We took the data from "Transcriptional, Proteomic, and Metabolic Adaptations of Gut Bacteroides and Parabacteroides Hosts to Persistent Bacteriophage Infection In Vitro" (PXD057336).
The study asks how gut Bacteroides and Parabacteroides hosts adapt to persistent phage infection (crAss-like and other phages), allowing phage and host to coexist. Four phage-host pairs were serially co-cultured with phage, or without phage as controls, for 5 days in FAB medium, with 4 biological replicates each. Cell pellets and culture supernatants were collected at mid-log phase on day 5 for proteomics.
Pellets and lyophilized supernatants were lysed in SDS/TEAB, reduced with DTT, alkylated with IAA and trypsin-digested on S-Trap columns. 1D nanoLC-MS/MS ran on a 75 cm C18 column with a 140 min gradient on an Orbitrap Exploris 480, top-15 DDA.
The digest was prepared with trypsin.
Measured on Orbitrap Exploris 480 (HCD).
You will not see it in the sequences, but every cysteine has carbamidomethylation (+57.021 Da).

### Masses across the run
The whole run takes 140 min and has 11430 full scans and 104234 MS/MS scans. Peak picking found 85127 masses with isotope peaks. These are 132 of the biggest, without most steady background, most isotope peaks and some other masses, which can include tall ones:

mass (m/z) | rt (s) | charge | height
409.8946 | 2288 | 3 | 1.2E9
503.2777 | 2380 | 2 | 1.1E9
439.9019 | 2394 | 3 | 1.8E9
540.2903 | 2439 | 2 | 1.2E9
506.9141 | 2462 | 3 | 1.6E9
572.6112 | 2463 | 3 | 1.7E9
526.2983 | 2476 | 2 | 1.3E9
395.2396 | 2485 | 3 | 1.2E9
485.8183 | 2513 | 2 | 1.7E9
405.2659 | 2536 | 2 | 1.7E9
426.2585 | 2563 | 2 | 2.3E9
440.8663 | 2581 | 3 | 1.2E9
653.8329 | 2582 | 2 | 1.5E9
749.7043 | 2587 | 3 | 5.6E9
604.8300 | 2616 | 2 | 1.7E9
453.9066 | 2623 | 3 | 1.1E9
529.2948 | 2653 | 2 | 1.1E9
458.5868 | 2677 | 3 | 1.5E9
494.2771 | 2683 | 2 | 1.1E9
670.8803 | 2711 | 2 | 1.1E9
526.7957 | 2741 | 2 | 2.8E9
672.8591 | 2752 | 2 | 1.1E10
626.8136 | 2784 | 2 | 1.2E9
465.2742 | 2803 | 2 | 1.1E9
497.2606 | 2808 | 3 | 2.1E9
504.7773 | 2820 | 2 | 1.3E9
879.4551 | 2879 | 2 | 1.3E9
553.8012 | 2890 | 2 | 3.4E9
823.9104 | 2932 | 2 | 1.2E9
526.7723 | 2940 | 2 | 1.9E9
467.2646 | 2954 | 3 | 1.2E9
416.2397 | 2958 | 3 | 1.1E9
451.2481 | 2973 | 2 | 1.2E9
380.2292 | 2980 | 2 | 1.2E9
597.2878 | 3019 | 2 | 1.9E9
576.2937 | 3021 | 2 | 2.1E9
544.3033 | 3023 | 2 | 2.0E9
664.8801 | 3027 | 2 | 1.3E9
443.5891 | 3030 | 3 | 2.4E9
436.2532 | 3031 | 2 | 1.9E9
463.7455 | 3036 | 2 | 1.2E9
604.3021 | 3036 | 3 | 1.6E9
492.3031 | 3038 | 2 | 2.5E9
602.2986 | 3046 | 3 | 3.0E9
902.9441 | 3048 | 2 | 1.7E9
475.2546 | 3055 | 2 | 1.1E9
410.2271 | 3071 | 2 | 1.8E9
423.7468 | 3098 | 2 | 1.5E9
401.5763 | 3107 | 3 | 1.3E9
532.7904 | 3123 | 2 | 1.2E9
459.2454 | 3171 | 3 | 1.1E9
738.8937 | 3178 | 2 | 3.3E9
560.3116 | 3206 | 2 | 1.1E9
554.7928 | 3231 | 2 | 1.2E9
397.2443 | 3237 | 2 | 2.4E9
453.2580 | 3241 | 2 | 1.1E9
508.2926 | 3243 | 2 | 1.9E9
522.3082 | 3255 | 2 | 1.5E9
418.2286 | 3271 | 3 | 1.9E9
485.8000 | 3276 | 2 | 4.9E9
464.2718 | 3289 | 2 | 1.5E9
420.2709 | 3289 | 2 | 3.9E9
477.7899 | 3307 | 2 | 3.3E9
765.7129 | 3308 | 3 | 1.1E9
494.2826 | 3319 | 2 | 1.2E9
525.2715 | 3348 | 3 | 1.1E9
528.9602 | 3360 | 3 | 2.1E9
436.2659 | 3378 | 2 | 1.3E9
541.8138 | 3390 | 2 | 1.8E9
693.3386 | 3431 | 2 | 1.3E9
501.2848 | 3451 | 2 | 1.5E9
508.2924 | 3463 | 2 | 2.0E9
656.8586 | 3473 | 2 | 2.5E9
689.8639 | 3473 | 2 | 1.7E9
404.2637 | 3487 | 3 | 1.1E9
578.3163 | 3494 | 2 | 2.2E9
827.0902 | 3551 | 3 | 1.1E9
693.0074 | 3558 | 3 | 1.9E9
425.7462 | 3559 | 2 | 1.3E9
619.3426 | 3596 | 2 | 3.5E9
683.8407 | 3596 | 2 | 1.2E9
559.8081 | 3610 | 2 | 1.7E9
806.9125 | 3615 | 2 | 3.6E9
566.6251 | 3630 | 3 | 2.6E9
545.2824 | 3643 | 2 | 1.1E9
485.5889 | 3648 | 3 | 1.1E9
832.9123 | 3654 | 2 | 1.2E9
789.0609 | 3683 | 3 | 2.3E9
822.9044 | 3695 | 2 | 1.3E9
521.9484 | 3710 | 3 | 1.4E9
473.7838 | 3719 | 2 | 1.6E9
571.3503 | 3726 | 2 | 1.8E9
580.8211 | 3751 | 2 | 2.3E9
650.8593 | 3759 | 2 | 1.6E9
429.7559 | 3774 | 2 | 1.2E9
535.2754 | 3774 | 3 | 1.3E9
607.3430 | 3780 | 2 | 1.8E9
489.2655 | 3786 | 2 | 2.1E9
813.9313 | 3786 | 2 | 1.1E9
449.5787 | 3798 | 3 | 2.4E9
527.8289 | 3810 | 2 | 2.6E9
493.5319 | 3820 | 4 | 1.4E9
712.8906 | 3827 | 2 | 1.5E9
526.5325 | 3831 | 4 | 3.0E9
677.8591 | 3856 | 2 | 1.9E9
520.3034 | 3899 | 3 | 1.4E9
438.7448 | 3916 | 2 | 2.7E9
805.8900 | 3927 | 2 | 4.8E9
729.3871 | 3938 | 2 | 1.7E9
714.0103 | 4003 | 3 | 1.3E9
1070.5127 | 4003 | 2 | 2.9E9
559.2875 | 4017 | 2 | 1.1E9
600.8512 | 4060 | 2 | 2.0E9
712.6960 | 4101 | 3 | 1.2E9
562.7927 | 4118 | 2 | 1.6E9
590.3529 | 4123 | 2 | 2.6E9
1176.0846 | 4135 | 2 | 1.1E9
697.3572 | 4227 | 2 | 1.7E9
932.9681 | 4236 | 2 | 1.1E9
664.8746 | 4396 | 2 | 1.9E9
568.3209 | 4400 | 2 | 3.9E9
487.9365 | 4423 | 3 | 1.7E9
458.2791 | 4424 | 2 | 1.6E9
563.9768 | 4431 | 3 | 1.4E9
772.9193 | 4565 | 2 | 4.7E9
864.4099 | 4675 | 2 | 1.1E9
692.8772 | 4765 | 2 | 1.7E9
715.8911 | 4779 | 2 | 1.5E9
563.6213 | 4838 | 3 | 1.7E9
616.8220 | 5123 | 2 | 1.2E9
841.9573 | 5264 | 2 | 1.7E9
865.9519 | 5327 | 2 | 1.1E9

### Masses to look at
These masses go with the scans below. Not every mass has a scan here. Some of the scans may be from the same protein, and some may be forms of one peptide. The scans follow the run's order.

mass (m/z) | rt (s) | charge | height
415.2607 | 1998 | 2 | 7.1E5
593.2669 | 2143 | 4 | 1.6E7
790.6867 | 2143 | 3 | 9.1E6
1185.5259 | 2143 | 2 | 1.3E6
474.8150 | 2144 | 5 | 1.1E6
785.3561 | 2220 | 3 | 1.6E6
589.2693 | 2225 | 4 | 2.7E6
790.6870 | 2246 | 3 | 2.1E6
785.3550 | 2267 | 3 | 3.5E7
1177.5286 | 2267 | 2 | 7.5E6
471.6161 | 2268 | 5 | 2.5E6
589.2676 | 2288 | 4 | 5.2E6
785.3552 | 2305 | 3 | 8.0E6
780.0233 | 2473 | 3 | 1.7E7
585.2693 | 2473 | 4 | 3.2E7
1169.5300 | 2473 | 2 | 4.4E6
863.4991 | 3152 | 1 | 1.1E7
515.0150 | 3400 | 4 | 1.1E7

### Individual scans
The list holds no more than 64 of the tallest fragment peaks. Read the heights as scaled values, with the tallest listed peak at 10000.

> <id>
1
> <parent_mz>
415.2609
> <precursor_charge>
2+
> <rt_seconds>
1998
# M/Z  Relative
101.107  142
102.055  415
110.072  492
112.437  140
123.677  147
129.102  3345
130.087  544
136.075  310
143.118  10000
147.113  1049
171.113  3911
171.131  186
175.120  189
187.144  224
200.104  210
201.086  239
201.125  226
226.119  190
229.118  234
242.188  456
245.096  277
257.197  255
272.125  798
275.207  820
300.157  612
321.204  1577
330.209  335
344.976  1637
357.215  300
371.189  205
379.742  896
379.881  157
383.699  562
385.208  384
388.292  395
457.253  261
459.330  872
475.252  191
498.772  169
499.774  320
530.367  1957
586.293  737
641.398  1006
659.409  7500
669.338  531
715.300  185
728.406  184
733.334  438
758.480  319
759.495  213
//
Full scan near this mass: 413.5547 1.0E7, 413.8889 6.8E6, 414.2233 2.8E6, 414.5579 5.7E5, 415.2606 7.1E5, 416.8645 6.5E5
ID: AVEAALKK
Conf.: 0.99
Also possible: none in contention
From: Elongation factor Ts (tsf, A0A415MTS2, Bacteroides intestinalis)
Annotation:
m/z 147.113: y1 +K
m/z 275.207: y2 +K
m/z 388.292: y3 +L
m/z 459.330: y4 +A
m/z 530.367: y5 +A
m/z 659.409: y6 +E
m/z 330.209: y6 2+
m/z 758.480: y7 +V
m/z 379.742: y7 2+
m/z 171.113: b2 +AV
m/z 300.157: b3 +E
m/z 371.189: b4 +A
m/z 129.102: y1-H2O
m/z 130.087: y1-NH3
m/z 257.197: y2-H2O
m/z 641.398: y6-H2O
m/z 321.204: y6-H2O 2+
m/z 143.118: a2
m/z 201.086: internal EA
m/z 201.125: internal VE-CO
m/z 229.118: internal VE
m/z 242.188: internal LK
m/z 272.125: internal EAA
m/z 385.208: internal EAAL
m/z 101.107: Imm-K
m/z 102.055: Imm-E

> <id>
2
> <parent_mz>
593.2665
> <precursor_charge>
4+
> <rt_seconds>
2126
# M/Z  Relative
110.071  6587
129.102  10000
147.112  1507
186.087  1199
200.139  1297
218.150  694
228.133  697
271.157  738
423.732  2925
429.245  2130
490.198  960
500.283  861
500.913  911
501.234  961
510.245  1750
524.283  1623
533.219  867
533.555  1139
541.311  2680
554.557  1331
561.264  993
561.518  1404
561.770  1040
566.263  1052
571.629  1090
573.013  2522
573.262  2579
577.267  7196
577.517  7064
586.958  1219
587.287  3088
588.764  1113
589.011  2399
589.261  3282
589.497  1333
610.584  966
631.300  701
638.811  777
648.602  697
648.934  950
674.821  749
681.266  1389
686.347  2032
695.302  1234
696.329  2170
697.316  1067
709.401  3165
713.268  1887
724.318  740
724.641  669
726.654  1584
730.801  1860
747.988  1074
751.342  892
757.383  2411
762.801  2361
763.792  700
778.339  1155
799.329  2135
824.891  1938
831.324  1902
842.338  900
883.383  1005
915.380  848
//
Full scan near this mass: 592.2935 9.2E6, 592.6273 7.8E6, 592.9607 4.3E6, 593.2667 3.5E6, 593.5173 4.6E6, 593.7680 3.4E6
ID: KANINPAHVDSEDHM[+15.9949]ESNM[+15.9949]AK
Conf.: 0.99
Also possible: none in contention
From: Elongation factor Ts (tsf, A0A415MTS2, Bacteroides intestinalis)
Annotation:
m/z 147.112: y1 +K
m/z 218.150: y2 +A
m/z 566.263: y5 +SNM[+15.9949]
m/z 695.302: y6 +E
m/z 842.338: y7 +M[+15.9949]
m/z 490.198: y8 2+ +H
m/z 713.268: y12 2+
m/z 762.801: y13 2+ +V
m/z 831.324: y14 2+ +H
m/z 554.557: y14 3+
m/z 915.380: y16 2+ +PA
m/z 610.584: y16 3+
m/z 648.602: y17 3+ +N
m/z 724.318: y19 3+ +NI
m/z 747.988: y20 3+ +A
m/z 200.139: b2 +KA
m/z 541.311: b5 +NIN
m/z 271.157: b5 2+
m/z 709.401: b7 +PA
m/z 423.732: b8 2+ +H
m/z 638.811: b12 2+
m/z 696.329: b13 2+ +D
m/z 510.245: b14 3+ +H
m/z 129.102: y1-H2O
m/z 631.300: y6-CH4SO
m/z 778.339: y7-CH4SO
m/z 681.266: y12-CH4SO 2+
m/z 730.801: y13-CH4SO 2+
m/z 799.329: y14-CH4SO 2+
m/z 524.283: b5-NH3
m/z 577.267: prec-CH4SO 4+
m/z 588.764: prec-H2O 4+
m/z 589.011: prec-NH3 4+
m/z 110.071: Imm-H
m/z 577.517: prec-CH4SO 4+ isotope
m/z 589.261: prec-NH3 4+ isotope
m/z 648.934: y17 3+ isotope
Probably co-isolated: KAEKVDM[+15.9949]EAAGEAPANK [z=3] - y4 429.245, y5 500.283, y7 686.347, y8 757.383

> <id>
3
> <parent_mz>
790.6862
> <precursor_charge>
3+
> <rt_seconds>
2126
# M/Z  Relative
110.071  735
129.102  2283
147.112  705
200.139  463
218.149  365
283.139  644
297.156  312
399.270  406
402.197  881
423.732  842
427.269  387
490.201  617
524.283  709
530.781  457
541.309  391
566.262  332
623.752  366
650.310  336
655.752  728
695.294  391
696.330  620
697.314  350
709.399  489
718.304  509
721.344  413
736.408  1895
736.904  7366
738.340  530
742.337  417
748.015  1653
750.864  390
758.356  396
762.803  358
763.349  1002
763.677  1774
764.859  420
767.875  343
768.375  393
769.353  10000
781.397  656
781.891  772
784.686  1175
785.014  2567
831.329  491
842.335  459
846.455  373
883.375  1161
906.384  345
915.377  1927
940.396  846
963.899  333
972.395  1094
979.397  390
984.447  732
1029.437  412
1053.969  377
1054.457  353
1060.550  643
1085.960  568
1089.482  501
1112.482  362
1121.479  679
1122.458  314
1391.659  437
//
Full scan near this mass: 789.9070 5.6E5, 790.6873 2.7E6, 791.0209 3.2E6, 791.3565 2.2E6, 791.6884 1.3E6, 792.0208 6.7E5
Same neutral mass as scan 2, in a different charge state and at about the same time. Shared peaks include scan 2's y2, y5, y6, y7, y8 2+, y13 2+, y14 2+ and y16 2+.
ID: KANINPAHVDSEDHM[+15.9949]ESNM[+15.9949]AK
Conf.: 0.99
Also possible: none in contention
From: Elongation factor Ts (tsf, A0A415MTS2, Bacteroides intestinalis)
Annotation:
m/z 147.112: y1 +K
m/z 218.149: y2 +A
m/z 566.262: y5 +SNM[+15.9949]
m/z 695.294: y6 +E
m/z 842.335: y7 +M[+15.9949]
m/z 979.397: y8 +H
m/z 490.201: y8 2+
m/z 655.752: y11 2+ +SED
m/z 762.803: y13 2+ +VD
m/z 831.329: y14 2+ +H
m/z 915.377: y16 2+ +PA
m/z 972.395: y17 2+ +N
m/z 1085.960: y19 2+ +NI
m/z 1121.479: y20 2+ +A
m/z 200.139: b2 +KA
m/z 427.269: b4 +NI
m/z 541.309: b5 +N
m/z 709.399: b7 +PA
m/z 846.455: b8 +H
m/z 423.732: b8 2+
m/z 1060.550: b10 +VD
m/z 530.781: b10 2+
m/z 1391.659: b13 +SED
m/z 696.330: b13 2+
m/z 764.859: b14 2+ +H
m/z 1112.482: b20 2+
m/z 129.102: y1-H2O
m/z 623.752: y11-CH4SO 2+
m/z 883.375: y16-CH4SO 2+
m/z 940.396: y17-CH4SO 2+
m/z 1089.482: y20-CH4SO 2+
m/z 297.156: b3-NH3
m/z 524.283: b5-NH3
m/z 399.270: a4
m/z 769.353: prec-CH4SO 3+
m/z 784.686: prec-H2O 3+
m/z 785.014: prec-NH3 3+
m/z 283.139: internal NPA
m/z 110.071: Imm-H

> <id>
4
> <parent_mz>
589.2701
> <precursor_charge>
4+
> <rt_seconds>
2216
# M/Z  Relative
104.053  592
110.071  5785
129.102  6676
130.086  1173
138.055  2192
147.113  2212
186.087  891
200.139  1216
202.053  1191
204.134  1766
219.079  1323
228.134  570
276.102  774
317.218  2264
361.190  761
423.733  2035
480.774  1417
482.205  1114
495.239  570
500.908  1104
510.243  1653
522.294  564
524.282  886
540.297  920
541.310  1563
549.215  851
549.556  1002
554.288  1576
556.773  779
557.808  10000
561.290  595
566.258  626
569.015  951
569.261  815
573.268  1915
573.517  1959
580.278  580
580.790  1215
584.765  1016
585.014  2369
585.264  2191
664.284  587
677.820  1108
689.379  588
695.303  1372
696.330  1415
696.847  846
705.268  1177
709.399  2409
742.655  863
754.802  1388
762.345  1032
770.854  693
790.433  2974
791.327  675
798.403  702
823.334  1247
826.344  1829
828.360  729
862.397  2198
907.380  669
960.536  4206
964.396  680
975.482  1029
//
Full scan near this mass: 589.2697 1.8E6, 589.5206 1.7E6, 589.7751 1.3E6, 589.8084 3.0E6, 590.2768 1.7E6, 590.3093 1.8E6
Against scan 3, the neutral mass is about 15.99 Da lighter. The peaks in common include scan 3's b2, b5, b7, b8 2+, b13 2+, y1, y5 and y6. Shifted by that mass, divided by the ion's charge: that scan's y7 to 826.344, y8 2+ to 482.205, y13 2+ to 754.802, y14 2+ to 823.334, y16 2+ to 907.380.
ID: KANINPAHVDSEDHMESNM[+15.9949]AK
Conf.: 0.99
Also possible: none in contention
From: Elongation factor Ts (tsf, A0A415MTS2, Bacteroides intestinalis)
Annotation:
m/z 147.113: y1 +K
m/z 566.258: y5
m/z 695.303: y6 +E
m/z 826.344: y7 +M
m/z 482.205: y8 2+ +H
m/z 705.268: y12 2+
m/z 754.802: y13 2+ +V
m/z 823.334: y14 2+ +H
m/z 907.380: y16 2+ +PA
m/z 964.396: y17 2+ +N
m/z 742.655: y20 3+ +ANI
m/z 200.139: b2 +KA
m/z 541.310: b5 +NIN
m/z 709.399: b7 +PA
m/z 423.733: b8 2+ +H
m/z 696.330: b13 2+
m/z 510.243: b14 3+ +H
m/z 129.102: y1-H2O
m/z 130.086: y1-NH3
m/z 762.345: y7-CH4SO
m/z 524.282: b5-NH3
m/z 573.268: prec-CH4SO 4+
m/z 584.765: prec-H2O 4+
m/z 585.014: prec-NH3 4+
m/z 104.053: Imm-M
m/z 110.071: Imm-H
m/z 573.517: prec-CH4SO 4+ isotope
m/z 585.264: prec-NH3 4+ isotope
Probably co-isolated: AM[+15.9949]GITKEDIGK [z=2] - y2 204.134, b2 219.079, b3 276.102, y3 317.218, y5 561.290, y6 689.379, y7 790.433, b8 862.397, y9 960.536, b9 975.482

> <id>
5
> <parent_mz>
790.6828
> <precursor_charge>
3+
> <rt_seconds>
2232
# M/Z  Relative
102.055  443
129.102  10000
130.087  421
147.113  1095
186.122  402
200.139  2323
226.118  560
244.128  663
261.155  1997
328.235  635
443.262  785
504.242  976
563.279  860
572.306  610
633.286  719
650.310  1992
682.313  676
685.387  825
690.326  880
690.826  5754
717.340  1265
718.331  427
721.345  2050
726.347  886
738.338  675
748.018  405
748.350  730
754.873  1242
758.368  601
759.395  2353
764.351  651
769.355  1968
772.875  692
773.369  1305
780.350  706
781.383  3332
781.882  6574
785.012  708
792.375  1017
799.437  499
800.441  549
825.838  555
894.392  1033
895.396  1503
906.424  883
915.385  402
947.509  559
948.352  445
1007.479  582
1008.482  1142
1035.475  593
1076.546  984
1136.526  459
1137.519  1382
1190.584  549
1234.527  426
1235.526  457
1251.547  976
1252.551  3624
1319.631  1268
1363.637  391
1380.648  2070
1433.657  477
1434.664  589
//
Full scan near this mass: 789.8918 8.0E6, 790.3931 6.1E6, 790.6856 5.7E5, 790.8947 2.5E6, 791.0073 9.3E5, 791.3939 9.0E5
ID: KANINPAHVDSEDHM[+31.9898]ESNMAK
Conf.: 0.25
Also possible: KANINPAHVDSEDHMESNM[+31.9898]AK (prob. 0.10); GKWISGFTMSYWDYNSADNK (prob. 0.05)
From: Elongation factor Ts (tsf, A0A415MTS2, Bacteroides intestinalis), if the peptide is right
Annotation for the leading candidate:
m/z 147.113: y1 +K
m/z 915.385: y16 2+
m/z 200.139: b2 +KA
m/z 129.102: y1-H2O
m/z 130.087: y1-NH3
m/z 785.012: prec-NH3 3+
m/z 102.055: Imm-E

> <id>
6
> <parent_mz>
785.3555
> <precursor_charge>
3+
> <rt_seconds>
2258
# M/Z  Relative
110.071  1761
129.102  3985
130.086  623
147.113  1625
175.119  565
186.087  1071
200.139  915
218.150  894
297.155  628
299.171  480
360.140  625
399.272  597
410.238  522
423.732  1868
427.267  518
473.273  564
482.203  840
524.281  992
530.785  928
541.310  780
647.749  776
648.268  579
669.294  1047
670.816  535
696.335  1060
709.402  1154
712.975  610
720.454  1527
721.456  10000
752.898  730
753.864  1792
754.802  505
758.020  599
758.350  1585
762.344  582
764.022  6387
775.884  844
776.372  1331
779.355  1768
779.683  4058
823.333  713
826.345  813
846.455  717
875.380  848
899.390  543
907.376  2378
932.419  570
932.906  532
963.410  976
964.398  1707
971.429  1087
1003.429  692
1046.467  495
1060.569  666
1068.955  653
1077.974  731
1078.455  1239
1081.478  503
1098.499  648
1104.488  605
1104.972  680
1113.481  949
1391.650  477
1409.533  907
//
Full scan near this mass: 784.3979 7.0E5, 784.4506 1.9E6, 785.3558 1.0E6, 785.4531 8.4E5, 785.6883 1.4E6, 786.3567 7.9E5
The same neutral mass as scan 4, in a different charge state. A modification may sit on another residue here, which would move the fragments between the two sites. The peaks in common include that scan's b13 2+, y1, y7, y8 2+, y13 2+, y14 2+, y16 2+ and y17 2+.
ID: KANINPAHVDSEDHM[+15.9949]ESNMAK
Conf.: 0.80
Also possible: KANINPAHVDSEDHMESNM[+15.9949]AK (prob. 0.20)
Same sequence; the site is what is uncertain.
From: Elongation factor Ts (tsf, A0A415MTS2, Bacteroides intestinalis)
Annotation for the leading candidate:
m/z 147.113: y1 +K
m/z 218.150: y2 +A
m/z 826.345: y7
m/z 963.410: y8 +H
m/z 482.203: y8 2+
m/z 647.749: y11 2+ +SED
m/z 1409.533: y12 +D
m/z 754.802: y13 2+ +V
m/z 823.333: y14 2+ +H
m/z 907.376: y16 2+ +PA
m/z 964.398: y17 2+ +N
m/z 1077.974: y19 2+ +NI
m/z 1113.481: y20 2+ +A
m/z 200.139: b2 +KA
m/z 427.267: b4 +NI
m/z 541.310: b5 +N
m/z 709.402: b7 +PA
m/z 846.455: b8 +H
m/z 423.732: b8 2+
m/z 473.273: b9 2+ +V
m/z 1060.569: b10 +D
m/z 530.785: b10 2+
m/z 1391.650: b13 +SED
m/z 696.335: b13 2+
m/z 1003.429: b18 2+
m/z 1068.955: b19 2+ +M
m/z 1104.488: b20 2+ +A
m/z 129.102: y1-H2O
m/z 130.086: y1-NH3
m/z 762.344: y7-CH4SO
m/z 875.380: y16-CH4SO 2+
m/z 1081.478: y20-CH4SO 2+
m/z 1104.972: y20-NH3 2+
m/z 297.155: b3-NH3
m/z 410.238: b4-NH3
m/z 524.281: b5-NH3
m/z 399.272: a4
m/z 764.022: prec-CH4SO 3+
m/z 779.355: prec-H2O 3+
m/z 779.683: prec-NH3 3+
m/z 186.087: internal AN
m/z 299.171: internal ANI
m/z 110.071: Imm-H

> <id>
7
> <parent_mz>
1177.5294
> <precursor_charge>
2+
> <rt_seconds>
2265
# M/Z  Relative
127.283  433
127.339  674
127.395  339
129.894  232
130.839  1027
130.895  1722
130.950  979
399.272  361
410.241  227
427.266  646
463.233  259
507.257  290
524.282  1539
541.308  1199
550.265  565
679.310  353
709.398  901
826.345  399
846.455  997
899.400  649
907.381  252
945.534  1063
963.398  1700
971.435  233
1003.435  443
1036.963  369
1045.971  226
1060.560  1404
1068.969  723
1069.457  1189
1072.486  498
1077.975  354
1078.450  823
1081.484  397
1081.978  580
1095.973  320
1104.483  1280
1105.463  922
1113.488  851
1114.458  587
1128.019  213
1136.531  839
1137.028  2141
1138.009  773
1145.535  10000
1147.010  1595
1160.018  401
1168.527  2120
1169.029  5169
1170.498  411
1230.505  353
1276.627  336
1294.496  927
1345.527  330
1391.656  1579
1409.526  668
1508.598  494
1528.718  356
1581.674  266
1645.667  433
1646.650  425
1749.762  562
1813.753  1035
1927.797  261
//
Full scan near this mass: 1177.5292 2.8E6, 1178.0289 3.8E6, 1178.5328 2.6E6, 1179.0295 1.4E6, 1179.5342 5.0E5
The same neutral mass as scan 4, in a different charge state. A modification may sit on another residue here, which would move the fragments between the two sites. Recurring here: scan 4's b5, b7, y7 and y16 2+.
ID: KANINPAHVDSEDHM[+15.9949]ESNMAK
Conf.: 0.99
Also possible: none in contention
From: Elongation factor Ts (tsf, A0A415MTS2, Bacteroides intestinalis)
Annotation:
m/z 463.233: y4
m/z 550.265: y5 +S
m/z 679.310: y6 +E
m/z 826.345: y7 +M[+15.9949]
m/z 963.398: y8 +H
m/z 1078.450: y9 +D
m/z 1294.496: y11 +SE
m/z 1409.526: y12 +D
m/z 1508.598: y13 +V
m/z 1645.667: y14 +H
m/z 1813.753: y16 +PA
m/z 907.381: y16 2+
m/z 1927.797: y17 +N
m/z 1077.975: y19 2+ +NI
m/z 1113.488: y20 2+ +A
m/z 427.266: b4
m/z 541.308: b5 +N
m/z 709.398: b7 +PA
m/z 846.455: b8 +H
m/z 945.534: b9 +V
m/z 1060.560: b10 +D
m/z 1276.627: b12 +SE
m/z 1391.656: b13 +D
m/z 1528.718: b14 +H
m/z 1003.435: b18 2+
m/z 1068.969: b19 2+ +M
m/z 1104.483: b20 2+ +A
m/z 899.400: y8-CH4SO
m/z 1230.505: y11-CH4SO
m/z 1345.527: y12-CH4SO
m/z 1581.674: y14-CH4SO
m/z 1749.762: y16-CH4SO
m/z 1045.971: y19-CH4SO 2+
m/z 1069.457: y19-NH3 2+
m/z 1081.484: y20-CH4SO 2+
m/z 410.241: b4-NH3
m/z 524.282: b5-NH3
m/z 1095.973: b20-NH3 2+
m/z 399.272: a4
m/z 1145.535: prec-CH4SO 2+
m/z 1168.527: prec-H2O 2+
m/z 1169.029: prec-NH3 2+
m/z 1081.978: y20-CH4SO 2+ isotope

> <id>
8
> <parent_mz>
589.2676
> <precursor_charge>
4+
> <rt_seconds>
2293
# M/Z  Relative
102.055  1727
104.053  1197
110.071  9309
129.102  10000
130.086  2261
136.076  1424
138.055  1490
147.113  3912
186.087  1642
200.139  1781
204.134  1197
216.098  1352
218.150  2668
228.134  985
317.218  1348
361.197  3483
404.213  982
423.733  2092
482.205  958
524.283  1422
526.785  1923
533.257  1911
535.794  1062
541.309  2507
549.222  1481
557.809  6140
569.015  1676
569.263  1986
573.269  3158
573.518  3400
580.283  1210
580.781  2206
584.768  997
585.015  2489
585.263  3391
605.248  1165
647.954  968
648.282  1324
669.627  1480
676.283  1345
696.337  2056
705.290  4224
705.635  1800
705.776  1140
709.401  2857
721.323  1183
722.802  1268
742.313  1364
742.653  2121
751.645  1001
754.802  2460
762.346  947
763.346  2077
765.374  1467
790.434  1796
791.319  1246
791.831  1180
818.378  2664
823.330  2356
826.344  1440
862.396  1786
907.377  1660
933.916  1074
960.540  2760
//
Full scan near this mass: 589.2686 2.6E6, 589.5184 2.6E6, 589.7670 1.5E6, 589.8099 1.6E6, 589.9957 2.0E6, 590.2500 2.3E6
Same neutral mass as scan 7, at another charge and at about the same time. Recurring here: that scan's b5, b7, y7 and y16 2+.
ID: KANINPAHVDSEDHM[+15.9949]ESNMAK
Conf.: 0.65
Also possible: KANINPAHVDSEDHMESNM[+15.9949]AK (prob. 0.25)
Same sequence; the site is what is uncertain.
From: Elongation factor Ts (tsf, A0A415MTS2, Bacteroides intestinalis)
Annotation for the leading candidate:
m/z 147.113: y1 +K
m/z 218.150: y2 +A
m/z 826.344: y7
m/z 482.205: y8 2+ +H
m/z 754.802: y13 2+
m/z 823.330: y14 2+ +H
m/z 549.222: y14 3+
m/z 907.377: y16 2+ +PA
m/z 605.248: y16 3+
m/z 742.653: y20 3+
m/z 200.139: b2 +KA
m/z 541.309: b5 +NIN
m/z 709.401: b7 +PA
m/z 423.733: b8 2+ +H
m/z 696.337: b13 2+
m/z 129.102: y1-H2O
m/z 130.086: y1-NH3
m/z 762.346: y7-CH4SO
m/z 722.802: y13-CH4SO 2+
m/z 524.283: b5-NH3
m/z 573.269: prec-CH4SO 4+
m/z 584.768: prec-H2O 4+
m/z 585.015: prec-NH3 4+
m/z 102.055: Imm-E
m/z 104.053: Imm-M
m/z 110.071: Imm-H
m/z 573.518: prec-CH4SO 4+ isotope
m/z 585.263: prec-NH3 4+ isotope
Probably co-isolated: AM[+15.9949]GITKEDIGK [z=2] - y2 204.134, y3 317.218, y7 790.434, b8 862.396, y9 960.540

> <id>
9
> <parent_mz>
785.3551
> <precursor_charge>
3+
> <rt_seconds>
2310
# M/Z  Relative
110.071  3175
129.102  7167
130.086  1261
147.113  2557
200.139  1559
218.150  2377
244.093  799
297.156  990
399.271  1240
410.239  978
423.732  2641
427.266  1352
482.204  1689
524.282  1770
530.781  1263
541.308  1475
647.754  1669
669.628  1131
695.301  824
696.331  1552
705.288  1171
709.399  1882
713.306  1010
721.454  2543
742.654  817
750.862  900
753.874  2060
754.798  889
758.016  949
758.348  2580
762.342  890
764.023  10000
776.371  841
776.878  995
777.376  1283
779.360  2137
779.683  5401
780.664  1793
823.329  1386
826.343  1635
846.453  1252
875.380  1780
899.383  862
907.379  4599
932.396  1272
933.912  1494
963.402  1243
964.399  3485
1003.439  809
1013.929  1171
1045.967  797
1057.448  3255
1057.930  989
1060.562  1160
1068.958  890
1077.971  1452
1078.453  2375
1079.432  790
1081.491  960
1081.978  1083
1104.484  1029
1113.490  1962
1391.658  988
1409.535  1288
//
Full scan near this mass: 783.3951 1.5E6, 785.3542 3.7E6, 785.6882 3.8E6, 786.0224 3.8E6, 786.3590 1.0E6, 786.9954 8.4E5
The same neutral mass as scan 7, at another charge. A modification may sit on another residue here, which would move the fragments between the two sites. The peaks in common include that scan's b19 2+, b20 2+, y7, y8, y12, y16 2+, y19 2+ and y20 2+.
ID: KANINPAHVDSEDHMESNM[+15.9949]AK
Conf.: 0.65
Also possible: KANINPAHVDSEDHM[+15.9949]ESNMAK (prob. 0.30)
Same sequence; the site is what is uncertain.
From: Elongation factor Ts (tsf, A0A415MTS2, Bacteroides intestinalis)
Annotation for the leading candidate:
m/z 147.113: y1 +K
m/z 218.150: y2 +A
m/z 695.301: y6
m/z 826.343: y7 +M
m/z 963.402: y8 +H
m/z 482.204: y8 2+
m/z 647.754: y11 2+ +SED
m/z 1409.535: y12 +D
m/z 754.798: y13 2+ +V
m/z 823.329: y14 2+ +H
m/z 907.379: y16 2+ +PA
m/z 964.399: y17 2+ +N
m/z 1077.971: y19 2+ +NI
m/z 1113.490: y20 2+ +A
m/z 742.654: y20 3+
m/z 200.139: b2 +KA
m/z 427.266: b4 +NI
m/z 541.308: b5 +N
m/z 709.399: b7 +PA
m/z 846.453: b8 +H
m/z 423.732: b8 2+
m/z 1060.562: b10 +VD
m/z 530.781: b10 2+
m/z 1391.658: b13 +SED
m/z 696.331: b13 2+
m/z 1068.958: b19 2+
m/z 1104.484: b20 2+ +A
m/z 129.102: y1-H2O
m/z 130.086: y1-NH3
m/z 762.342: y7-CH4SO
m/z 875.380: y16-CH4SO 2+
m/z 932.396: y17-CH4SO 2+
m/z 1045.967: y19-CH4SO 2+
m/z 297.156: b3-NH3
m/z 410.239: b4-NH3
m/z 524.282: b5-NH3
m/z 399.271: a4
m/z 764.023: prec-CH4SO 3+
m/z 779.360: prec-H2O 3+
m/z 779.683: prec-NH3 3+
m/z 110.071: Imm-H

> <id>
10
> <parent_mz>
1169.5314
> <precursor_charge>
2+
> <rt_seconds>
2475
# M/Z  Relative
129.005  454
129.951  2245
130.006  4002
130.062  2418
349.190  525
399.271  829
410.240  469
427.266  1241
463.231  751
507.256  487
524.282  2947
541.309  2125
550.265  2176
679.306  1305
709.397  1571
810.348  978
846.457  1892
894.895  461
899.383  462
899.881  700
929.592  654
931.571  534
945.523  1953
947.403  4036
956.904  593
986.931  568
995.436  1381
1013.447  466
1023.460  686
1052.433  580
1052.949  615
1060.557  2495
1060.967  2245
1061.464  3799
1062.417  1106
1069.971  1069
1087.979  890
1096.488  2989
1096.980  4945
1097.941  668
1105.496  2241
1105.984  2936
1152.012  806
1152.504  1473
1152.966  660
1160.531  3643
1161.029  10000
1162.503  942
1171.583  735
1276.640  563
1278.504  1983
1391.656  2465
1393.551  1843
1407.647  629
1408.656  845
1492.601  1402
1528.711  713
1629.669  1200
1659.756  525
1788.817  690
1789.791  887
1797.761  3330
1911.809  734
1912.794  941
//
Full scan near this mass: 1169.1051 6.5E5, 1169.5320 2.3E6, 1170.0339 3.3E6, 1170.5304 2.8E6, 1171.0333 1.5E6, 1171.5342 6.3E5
Compared with scan 7, the neutral mass is about 16.00 Da lighter. The peaks in common include that scan's b9, b10, b12, b13, b14, y4, y5 and y6. Moved by the same mass, divided by the ion's charge: scan 7's b18 2+ to 995.436, b19 2+ to 1060.967, b20 2+ to 1096.488, y7 to 810.348, y8 to 947.403.
ID: KANINPAHVDSEDHMESNMAK
Conf.: 0.99
Also possible: none in contention
From: Elongation factor Ts (tsf, A0A415MTS2, Bacteroides intestinalis)
Annotation:
m/z 349.190: y3 +MAK
m/z 463.231: y4 +N
m/z 550.265: y5 +S
m/z 679.306: y6 +E
m/z 810.348: y7 +M
m/z 947.403: y8 +H
m/z 1062.417: y9 +D
m/z 1278.504: y11 +SE
m/z 1393.551: y12 +D
m/z 1492.601: y13 +V
m/z 1629.669: y14 +H
m/z 1797.761: y16 +PA
m/z 899.383: y16 2+
m/z 1911.809: y17 +N
m/z 1069.971: y19 2+ +NI
m/z 1105.496: y20 2+ +A
m/z 427.266: b4
m/z 541.309: b5 +N
m/z 709.397: b7 +PA
m/z 846.457: b8 +H
m/z 945.523: b9 +V
m/z 1060.557: b10 +D
m/z 1276.640: b12 +SE
m/z 1391.656: b13 +D
m/z 1528.711: b14 +H
m/z 1659.756: b15 +M
m/z 1788.817: b16 +E
m/z 894.895: b16 2+
m/z 995.436: b18 2+ +SN
m/z 1060.967: b19 2+ +M
m/z 1096.488: b20 2+ +A
m/z 1061.464: y19-NH3 2+
m/z 1096.980: y20-NH3 2+
m/z 410.240: b4-NH3
m/z 524.282: b5-NH3
m/z 986.931: b18-NH3 2+
m/z 1052.433: b19-NH3 2+
m/z 1087.979: b20-NH3 2+
m/z 399.271: a4
m/z 1160.531: prec-H2O 2+
m/z 1161.029: prec-NH3 2+
m/z 899.881: y16 2+ isotope

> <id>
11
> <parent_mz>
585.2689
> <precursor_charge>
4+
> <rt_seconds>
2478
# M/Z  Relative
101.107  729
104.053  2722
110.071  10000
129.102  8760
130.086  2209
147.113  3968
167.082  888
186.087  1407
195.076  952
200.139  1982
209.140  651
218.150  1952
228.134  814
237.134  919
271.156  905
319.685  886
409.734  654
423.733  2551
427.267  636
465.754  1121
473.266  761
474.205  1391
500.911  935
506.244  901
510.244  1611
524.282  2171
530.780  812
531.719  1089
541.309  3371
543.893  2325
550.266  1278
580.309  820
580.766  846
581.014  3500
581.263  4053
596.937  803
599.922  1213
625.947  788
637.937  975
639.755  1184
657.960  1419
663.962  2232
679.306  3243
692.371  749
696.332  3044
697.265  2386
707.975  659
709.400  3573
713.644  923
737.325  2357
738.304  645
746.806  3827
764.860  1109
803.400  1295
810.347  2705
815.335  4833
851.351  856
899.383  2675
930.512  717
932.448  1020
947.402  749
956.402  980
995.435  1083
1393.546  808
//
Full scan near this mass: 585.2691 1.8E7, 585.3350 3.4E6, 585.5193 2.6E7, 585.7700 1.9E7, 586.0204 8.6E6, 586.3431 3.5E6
The same neutral mass as scan 10, in a different charge state and at about the same time. The peaks in common include that scan's b7, b18 2+, y5, y6, y7, y8, y12 and y16 2+.
ID: KANINPAHVDSEDHMESNMAK
Conf.: 0.99
Also possible: none in contention
From: Elongation factor Ts (tsf, A0A415MTS2, Bacteroides intestinalis)
Annotation:
m/z 147.113: y1 +K
m/z 218.150: y2 +A
m/z 550.266: y5 +SNM
m/z 679.306: y6 +E
m/z 810.347: y7 +M
m/z 947.402: y8 +H
m/z 474.205: y8 2+
m/z 531.719: y9 2+ +D
m/z 639.755: y11 2+ +SE
m/z 1393.546: y12 +D
m/z 697.265: y12 2+
m/z 746.806: y13 2+ +V
m/z 815.335: y14 2+ +H
m/z 543.893: y14 3+
m/z 899.383: y16 2+ +PA
m/z 599.922: y16 3+
m/z 956.402: y17 2+ +N
m/z 637.937: y17 3+
m/z 713.644: y19 3+ +NI
m/z 737.325: y20 3+ +A
m/z 200.139: b2 +KA
m/z 427.267: b4 +NI
m/z 541.309: b5 +N
m/z 271.156: b5 2+
m/z 319.685: b6 2+ +P
m/z 709.400: b7 +A
m/z 423.733: b8 2+ +H
m/z 473.266: b9 2+ +V
m/z 530.780: b10 2+ +D
m/z 696.332: b13 2+ +SED
m/z 764.860: b14 2+ +H
m/z 510.244: b14 3+
m/z 596.937: b16 3+ +ME
m/z 625.947: b17 3+ +S
m/z 995.435: b18 2+ +N
m/z 663.962: b18 3+
m/z 129.102: y1-H2O
m/z 130.086: y1-NH3
m/z 524.282: b5-NH3
m/z 692.371: b7-NH3
m/z 101.107: a1
m/z 580.766: prec-H2O 4+
m/z 581.014: prec-NH3 4+
m/z 186.087: internal AN
m/z 209.140: internal HV-CO
m/z 228.134: internal NI
m/z 237.134: internal HV
m/z 104.053: Imm-M
m/z 110.071: Imm-H
m/z 581.263: prec-NH3 4+ isotope

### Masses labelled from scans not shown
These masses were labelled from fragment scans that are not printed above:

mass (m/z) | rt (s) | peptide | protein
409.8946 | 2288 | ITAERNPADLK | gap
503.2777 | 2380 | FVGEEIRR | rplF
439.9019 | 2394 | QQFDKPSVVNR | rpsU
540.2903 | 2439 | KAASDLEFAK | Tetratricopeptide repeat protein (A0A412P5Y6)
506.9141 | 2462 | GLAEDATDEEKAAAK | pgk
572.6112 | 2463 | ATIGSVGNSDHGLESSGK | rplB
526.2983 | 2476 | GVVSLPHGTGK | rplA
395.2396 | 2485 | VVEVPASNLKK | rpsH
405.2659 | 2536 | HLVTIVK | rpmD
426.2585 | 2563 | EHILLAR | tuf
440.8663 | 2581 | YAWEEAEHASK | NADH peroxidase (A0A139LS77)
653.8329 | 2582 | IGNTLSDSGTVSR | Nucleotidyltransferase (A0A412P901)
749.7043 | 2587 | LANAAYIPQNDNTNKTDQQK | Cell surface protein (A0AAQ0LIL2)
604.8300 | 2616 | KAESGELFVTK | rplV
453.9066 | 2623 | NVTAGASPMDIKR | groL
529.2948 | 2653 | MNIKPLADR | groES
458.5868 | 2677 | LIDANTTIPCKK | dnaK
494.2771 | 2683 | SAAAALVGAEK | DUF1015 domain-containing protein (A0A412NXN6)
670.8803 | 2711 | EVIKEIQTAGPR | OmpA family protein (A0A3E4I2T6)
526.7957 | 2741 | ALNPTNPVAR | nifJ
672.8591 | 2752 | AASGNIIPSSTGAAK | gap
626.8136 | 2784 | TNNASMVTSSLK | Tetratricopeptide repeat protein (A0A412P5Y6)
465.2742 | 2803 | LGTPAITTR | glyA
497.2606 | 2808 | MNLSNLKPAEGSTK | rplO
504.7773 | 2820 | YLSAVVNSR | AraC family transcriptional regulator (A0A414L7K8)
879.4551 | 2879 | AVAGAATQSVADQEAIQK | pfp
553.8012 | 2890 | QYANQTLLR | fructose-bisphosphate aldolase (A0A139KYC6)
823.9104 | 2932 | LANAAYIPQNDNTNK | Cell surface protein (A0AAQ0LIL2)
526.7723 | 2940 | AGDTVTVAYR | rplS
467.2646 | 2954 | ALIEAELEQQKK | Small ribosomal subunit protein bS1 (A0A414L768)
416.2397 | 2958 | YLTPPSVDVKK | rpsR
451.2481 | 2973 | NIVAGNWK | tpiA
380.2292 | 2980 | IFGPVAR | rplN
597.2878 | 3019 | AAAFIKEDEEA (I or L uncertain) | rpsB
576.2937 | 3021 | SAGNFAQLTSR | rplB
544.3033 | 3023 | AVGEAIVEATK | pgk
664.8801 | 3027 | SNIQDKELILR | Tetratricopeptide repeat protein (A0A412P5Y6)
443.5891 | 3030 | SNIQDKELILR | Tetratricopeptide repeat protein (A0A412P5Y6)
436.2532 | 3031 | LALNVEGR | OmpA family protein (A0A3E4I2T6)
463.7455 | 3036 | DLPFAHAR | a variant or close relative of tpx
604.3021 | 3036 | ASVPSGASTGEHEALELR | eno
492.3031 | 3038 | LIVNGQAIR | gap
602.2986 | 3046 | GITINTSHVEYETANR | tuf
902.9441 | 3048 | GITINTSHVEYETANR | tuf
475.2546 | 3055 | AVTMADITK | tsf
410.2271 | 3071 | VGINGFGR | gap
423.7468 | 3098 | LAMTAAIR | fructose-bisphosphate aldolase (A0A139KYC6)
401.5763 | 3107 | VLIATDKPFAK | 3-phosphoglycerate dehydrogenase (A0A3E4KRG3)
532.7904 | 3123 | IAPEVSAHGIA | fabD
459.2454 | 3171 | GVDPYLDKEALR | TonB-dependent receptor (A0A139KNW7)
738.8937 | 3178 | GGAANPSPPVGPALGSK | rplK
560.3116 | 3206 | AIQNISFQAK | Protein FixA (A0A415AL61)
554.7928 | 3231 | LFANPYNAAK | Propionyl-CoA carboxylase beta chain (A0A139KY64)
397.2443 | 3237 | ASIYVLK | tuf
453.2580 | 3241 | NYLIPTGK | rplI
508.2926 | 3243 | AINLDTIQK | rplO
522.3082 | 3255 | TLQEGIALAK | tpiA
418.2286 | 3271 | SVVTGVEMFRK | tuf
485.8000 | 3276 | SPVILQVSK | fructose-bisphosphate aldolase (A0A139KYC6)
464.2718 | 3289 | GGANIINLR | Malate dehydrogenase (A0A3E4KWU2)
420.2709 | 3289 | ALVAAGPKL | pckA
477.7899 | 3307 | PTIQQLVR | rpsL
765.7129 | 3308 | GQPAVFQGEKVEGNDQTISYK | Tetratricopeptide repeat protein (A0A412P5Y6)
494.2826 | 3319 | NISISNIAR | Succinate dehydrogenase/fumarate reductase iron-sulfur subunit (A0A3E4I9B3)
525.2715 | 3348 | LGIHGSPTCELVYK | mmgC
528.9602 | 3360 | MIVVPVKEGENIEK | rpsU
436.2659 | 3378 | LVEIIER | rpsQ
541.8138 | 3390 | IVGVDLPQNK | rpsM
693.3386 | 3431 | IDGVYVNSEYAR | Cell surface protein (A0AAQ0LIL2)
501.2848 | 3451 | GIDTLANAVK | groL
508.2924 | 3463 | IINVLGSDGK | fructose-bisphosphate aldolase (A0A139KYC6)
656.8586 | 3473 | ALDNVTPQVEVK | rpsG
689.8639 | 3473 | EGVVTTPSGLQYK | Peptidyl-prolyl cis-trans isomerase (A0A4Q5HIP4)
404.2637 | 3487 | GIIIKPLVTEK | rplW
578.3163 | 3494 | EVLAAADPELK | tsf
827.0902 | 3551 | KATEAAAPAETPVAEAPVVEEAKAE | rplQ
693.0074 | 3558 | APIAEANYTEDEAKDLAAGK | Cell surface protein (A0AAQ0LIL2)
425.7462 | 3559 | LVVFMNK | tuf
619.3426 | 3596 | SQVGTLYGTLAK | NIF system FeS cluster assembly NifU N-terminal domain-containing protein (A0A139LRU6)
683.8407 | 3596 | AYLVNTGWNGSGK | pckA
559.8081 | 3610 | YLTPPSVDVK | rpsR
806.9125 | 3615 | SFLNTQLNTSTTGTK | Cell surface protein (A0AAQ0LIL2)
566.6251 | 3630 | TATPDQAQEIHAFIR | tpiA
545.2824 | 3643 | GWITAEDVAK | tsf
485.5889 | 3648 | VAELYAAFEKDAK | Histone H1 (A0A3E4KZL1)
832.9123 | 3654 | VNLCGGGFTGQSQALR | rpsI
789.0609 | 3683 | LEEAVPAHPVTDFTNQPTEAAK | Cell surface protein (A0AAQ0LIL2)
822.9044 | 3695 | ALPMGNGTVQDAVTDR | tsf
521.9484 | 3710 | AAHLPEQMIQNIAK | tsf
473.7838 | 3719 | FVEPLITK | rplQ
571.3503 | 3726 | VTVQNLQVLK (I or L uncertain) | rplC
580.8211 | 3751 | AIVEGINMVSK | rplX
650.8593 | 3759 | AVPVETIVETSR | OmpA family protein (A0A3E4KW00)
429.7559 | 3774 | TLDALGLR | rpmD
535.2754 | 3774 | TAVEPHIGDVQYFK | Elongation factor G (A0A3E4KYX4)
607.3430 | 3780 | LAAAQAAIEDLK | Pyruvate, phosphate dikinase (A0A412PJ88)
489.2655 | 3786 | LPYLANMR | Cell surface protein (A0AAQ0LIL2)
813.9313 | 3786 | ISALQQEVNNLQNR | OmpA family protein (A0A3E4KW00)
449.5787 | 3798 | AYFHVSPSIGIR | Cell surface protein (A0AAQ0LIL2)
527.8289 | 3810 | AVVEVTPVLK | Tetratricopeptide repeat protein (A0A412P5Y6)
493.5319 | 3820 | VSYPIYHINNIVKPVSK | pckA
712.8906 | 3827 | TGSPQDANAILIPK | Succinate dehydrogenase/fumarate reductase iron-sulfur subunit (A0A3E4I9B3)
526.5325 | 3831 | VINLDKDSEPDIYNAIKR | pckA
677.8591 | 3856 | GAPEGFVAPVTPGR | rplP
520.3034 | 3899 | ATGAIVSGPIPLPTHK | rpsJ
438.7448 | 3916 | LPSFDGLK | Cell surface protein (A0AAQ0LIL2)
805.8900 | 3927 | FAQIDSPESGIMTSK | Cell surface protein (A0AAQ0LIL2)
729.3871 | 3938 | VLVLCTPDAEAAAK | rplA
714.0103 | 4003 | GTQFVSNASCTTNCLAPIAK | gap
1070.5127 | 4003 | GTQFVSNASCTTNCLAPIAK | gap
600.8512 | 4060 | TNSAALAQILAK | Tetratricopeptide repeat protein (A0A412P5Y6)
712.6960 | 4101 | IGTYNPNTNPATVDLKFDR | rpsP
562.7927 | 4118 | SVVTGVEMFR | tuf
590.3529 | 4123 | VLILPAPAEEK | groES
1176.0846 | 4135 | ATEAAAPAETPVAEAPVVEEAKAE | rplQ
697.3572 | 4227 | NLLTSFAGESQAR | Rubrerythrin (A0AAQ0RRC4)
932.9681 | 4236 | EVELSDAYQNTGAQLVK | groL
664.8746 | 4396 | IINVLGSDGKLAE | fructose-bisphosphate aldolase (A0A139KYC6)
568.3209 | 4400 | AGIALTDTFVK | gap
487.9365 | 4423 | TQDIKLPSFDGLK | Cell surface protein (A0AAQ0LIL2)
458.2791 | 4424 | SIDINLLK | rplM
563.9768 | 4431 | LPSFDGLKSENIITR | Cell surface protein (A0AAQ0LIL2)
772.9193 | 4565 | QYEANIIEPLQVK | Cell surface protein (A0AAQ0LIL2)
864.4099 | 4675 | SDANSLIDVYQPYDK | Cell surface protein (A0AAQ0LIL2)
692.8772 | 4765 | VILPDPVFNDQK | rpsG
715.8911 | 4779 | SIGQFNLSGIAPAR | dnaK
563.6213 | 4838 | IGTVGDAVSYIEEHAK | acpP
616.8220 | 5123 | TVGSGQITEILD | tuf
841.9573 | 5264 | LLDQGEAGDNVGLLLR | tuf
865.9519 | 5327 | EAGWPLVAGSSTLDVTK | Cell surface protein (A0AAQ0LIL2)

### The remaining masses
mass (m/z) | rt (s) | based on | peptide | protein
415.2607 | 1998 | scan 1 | AVEAALKK | tsf
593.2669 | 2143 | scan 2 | KANINPAHVDSEDHM[+15.9949]ESNM[+15.9949]AK | tsf
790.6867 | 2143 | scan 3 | KANINPAHVDSEDHM[+15.9949]ESNM[+15.9949]AK | tsf
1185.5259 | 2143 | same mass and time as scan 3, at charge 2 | KANINPAHVDSEDHM[+15.9949]ESNM[+15.9949]AK | tsf
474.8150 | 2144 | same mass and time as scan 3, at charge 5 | KANINPAHVDSEDHM[+15.9949]ESNM[+15.9949]AK | tsf
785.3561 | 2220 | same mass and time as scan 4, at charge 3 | KANINPAHVDSEDHMESNM[+15.9949]AK | tsf
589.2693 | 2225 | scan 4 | KANINPAHVDSEDHMESNM[+15.9949]AK | tsf
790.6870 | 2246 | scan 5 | KANINPAHVDSEDHM[+31.9898]ESNMAK (only a guess) | tsf, if the peptide is right
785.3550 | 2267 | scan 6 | KANINPAHVDSEDHM[+15.9949]ESNMAK (site uncertain) | tsf
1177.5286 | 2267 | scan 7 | KANINPAHVDSEDHM[+15.9949]ESNMAK | tsf
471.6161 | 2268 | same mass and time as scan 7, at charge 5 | KANINPAHVDSEDHM[+15.9949]ESNMAK | tsf
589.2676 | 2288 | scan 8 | KANINPAHVDSEDHM[+15.9949]ESNMAK (site uncertain) | tsf
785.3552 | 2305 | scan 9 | KANINPAHVDSEDHMESNM[+15.9949]AK (site uncertain) | tsf
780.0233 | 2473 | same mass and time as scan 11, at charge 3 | KANINPAHVDSEDHMESNMAK | tsf
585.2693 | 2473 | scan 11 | KANINPAHVDSEDHMESNMAK | tsf
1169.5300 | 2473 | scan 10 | KANINPAHVDSEDHMESNMAK | tsf
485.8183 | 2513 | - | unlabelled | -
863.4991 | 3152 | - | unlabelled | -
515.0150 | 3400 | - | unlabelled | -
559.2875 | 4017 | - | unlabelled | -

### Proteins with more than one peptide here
- Scans 1, 2, 3, 4, 6, 7, 8, 9, 10 and 11: 2 peptides of Elongation factor Ts (tsf, A0A415MTS2, Bacteroides intestinalis). These scans cover residues 218-245 of its 330 residues. Scan 5 may belong here too.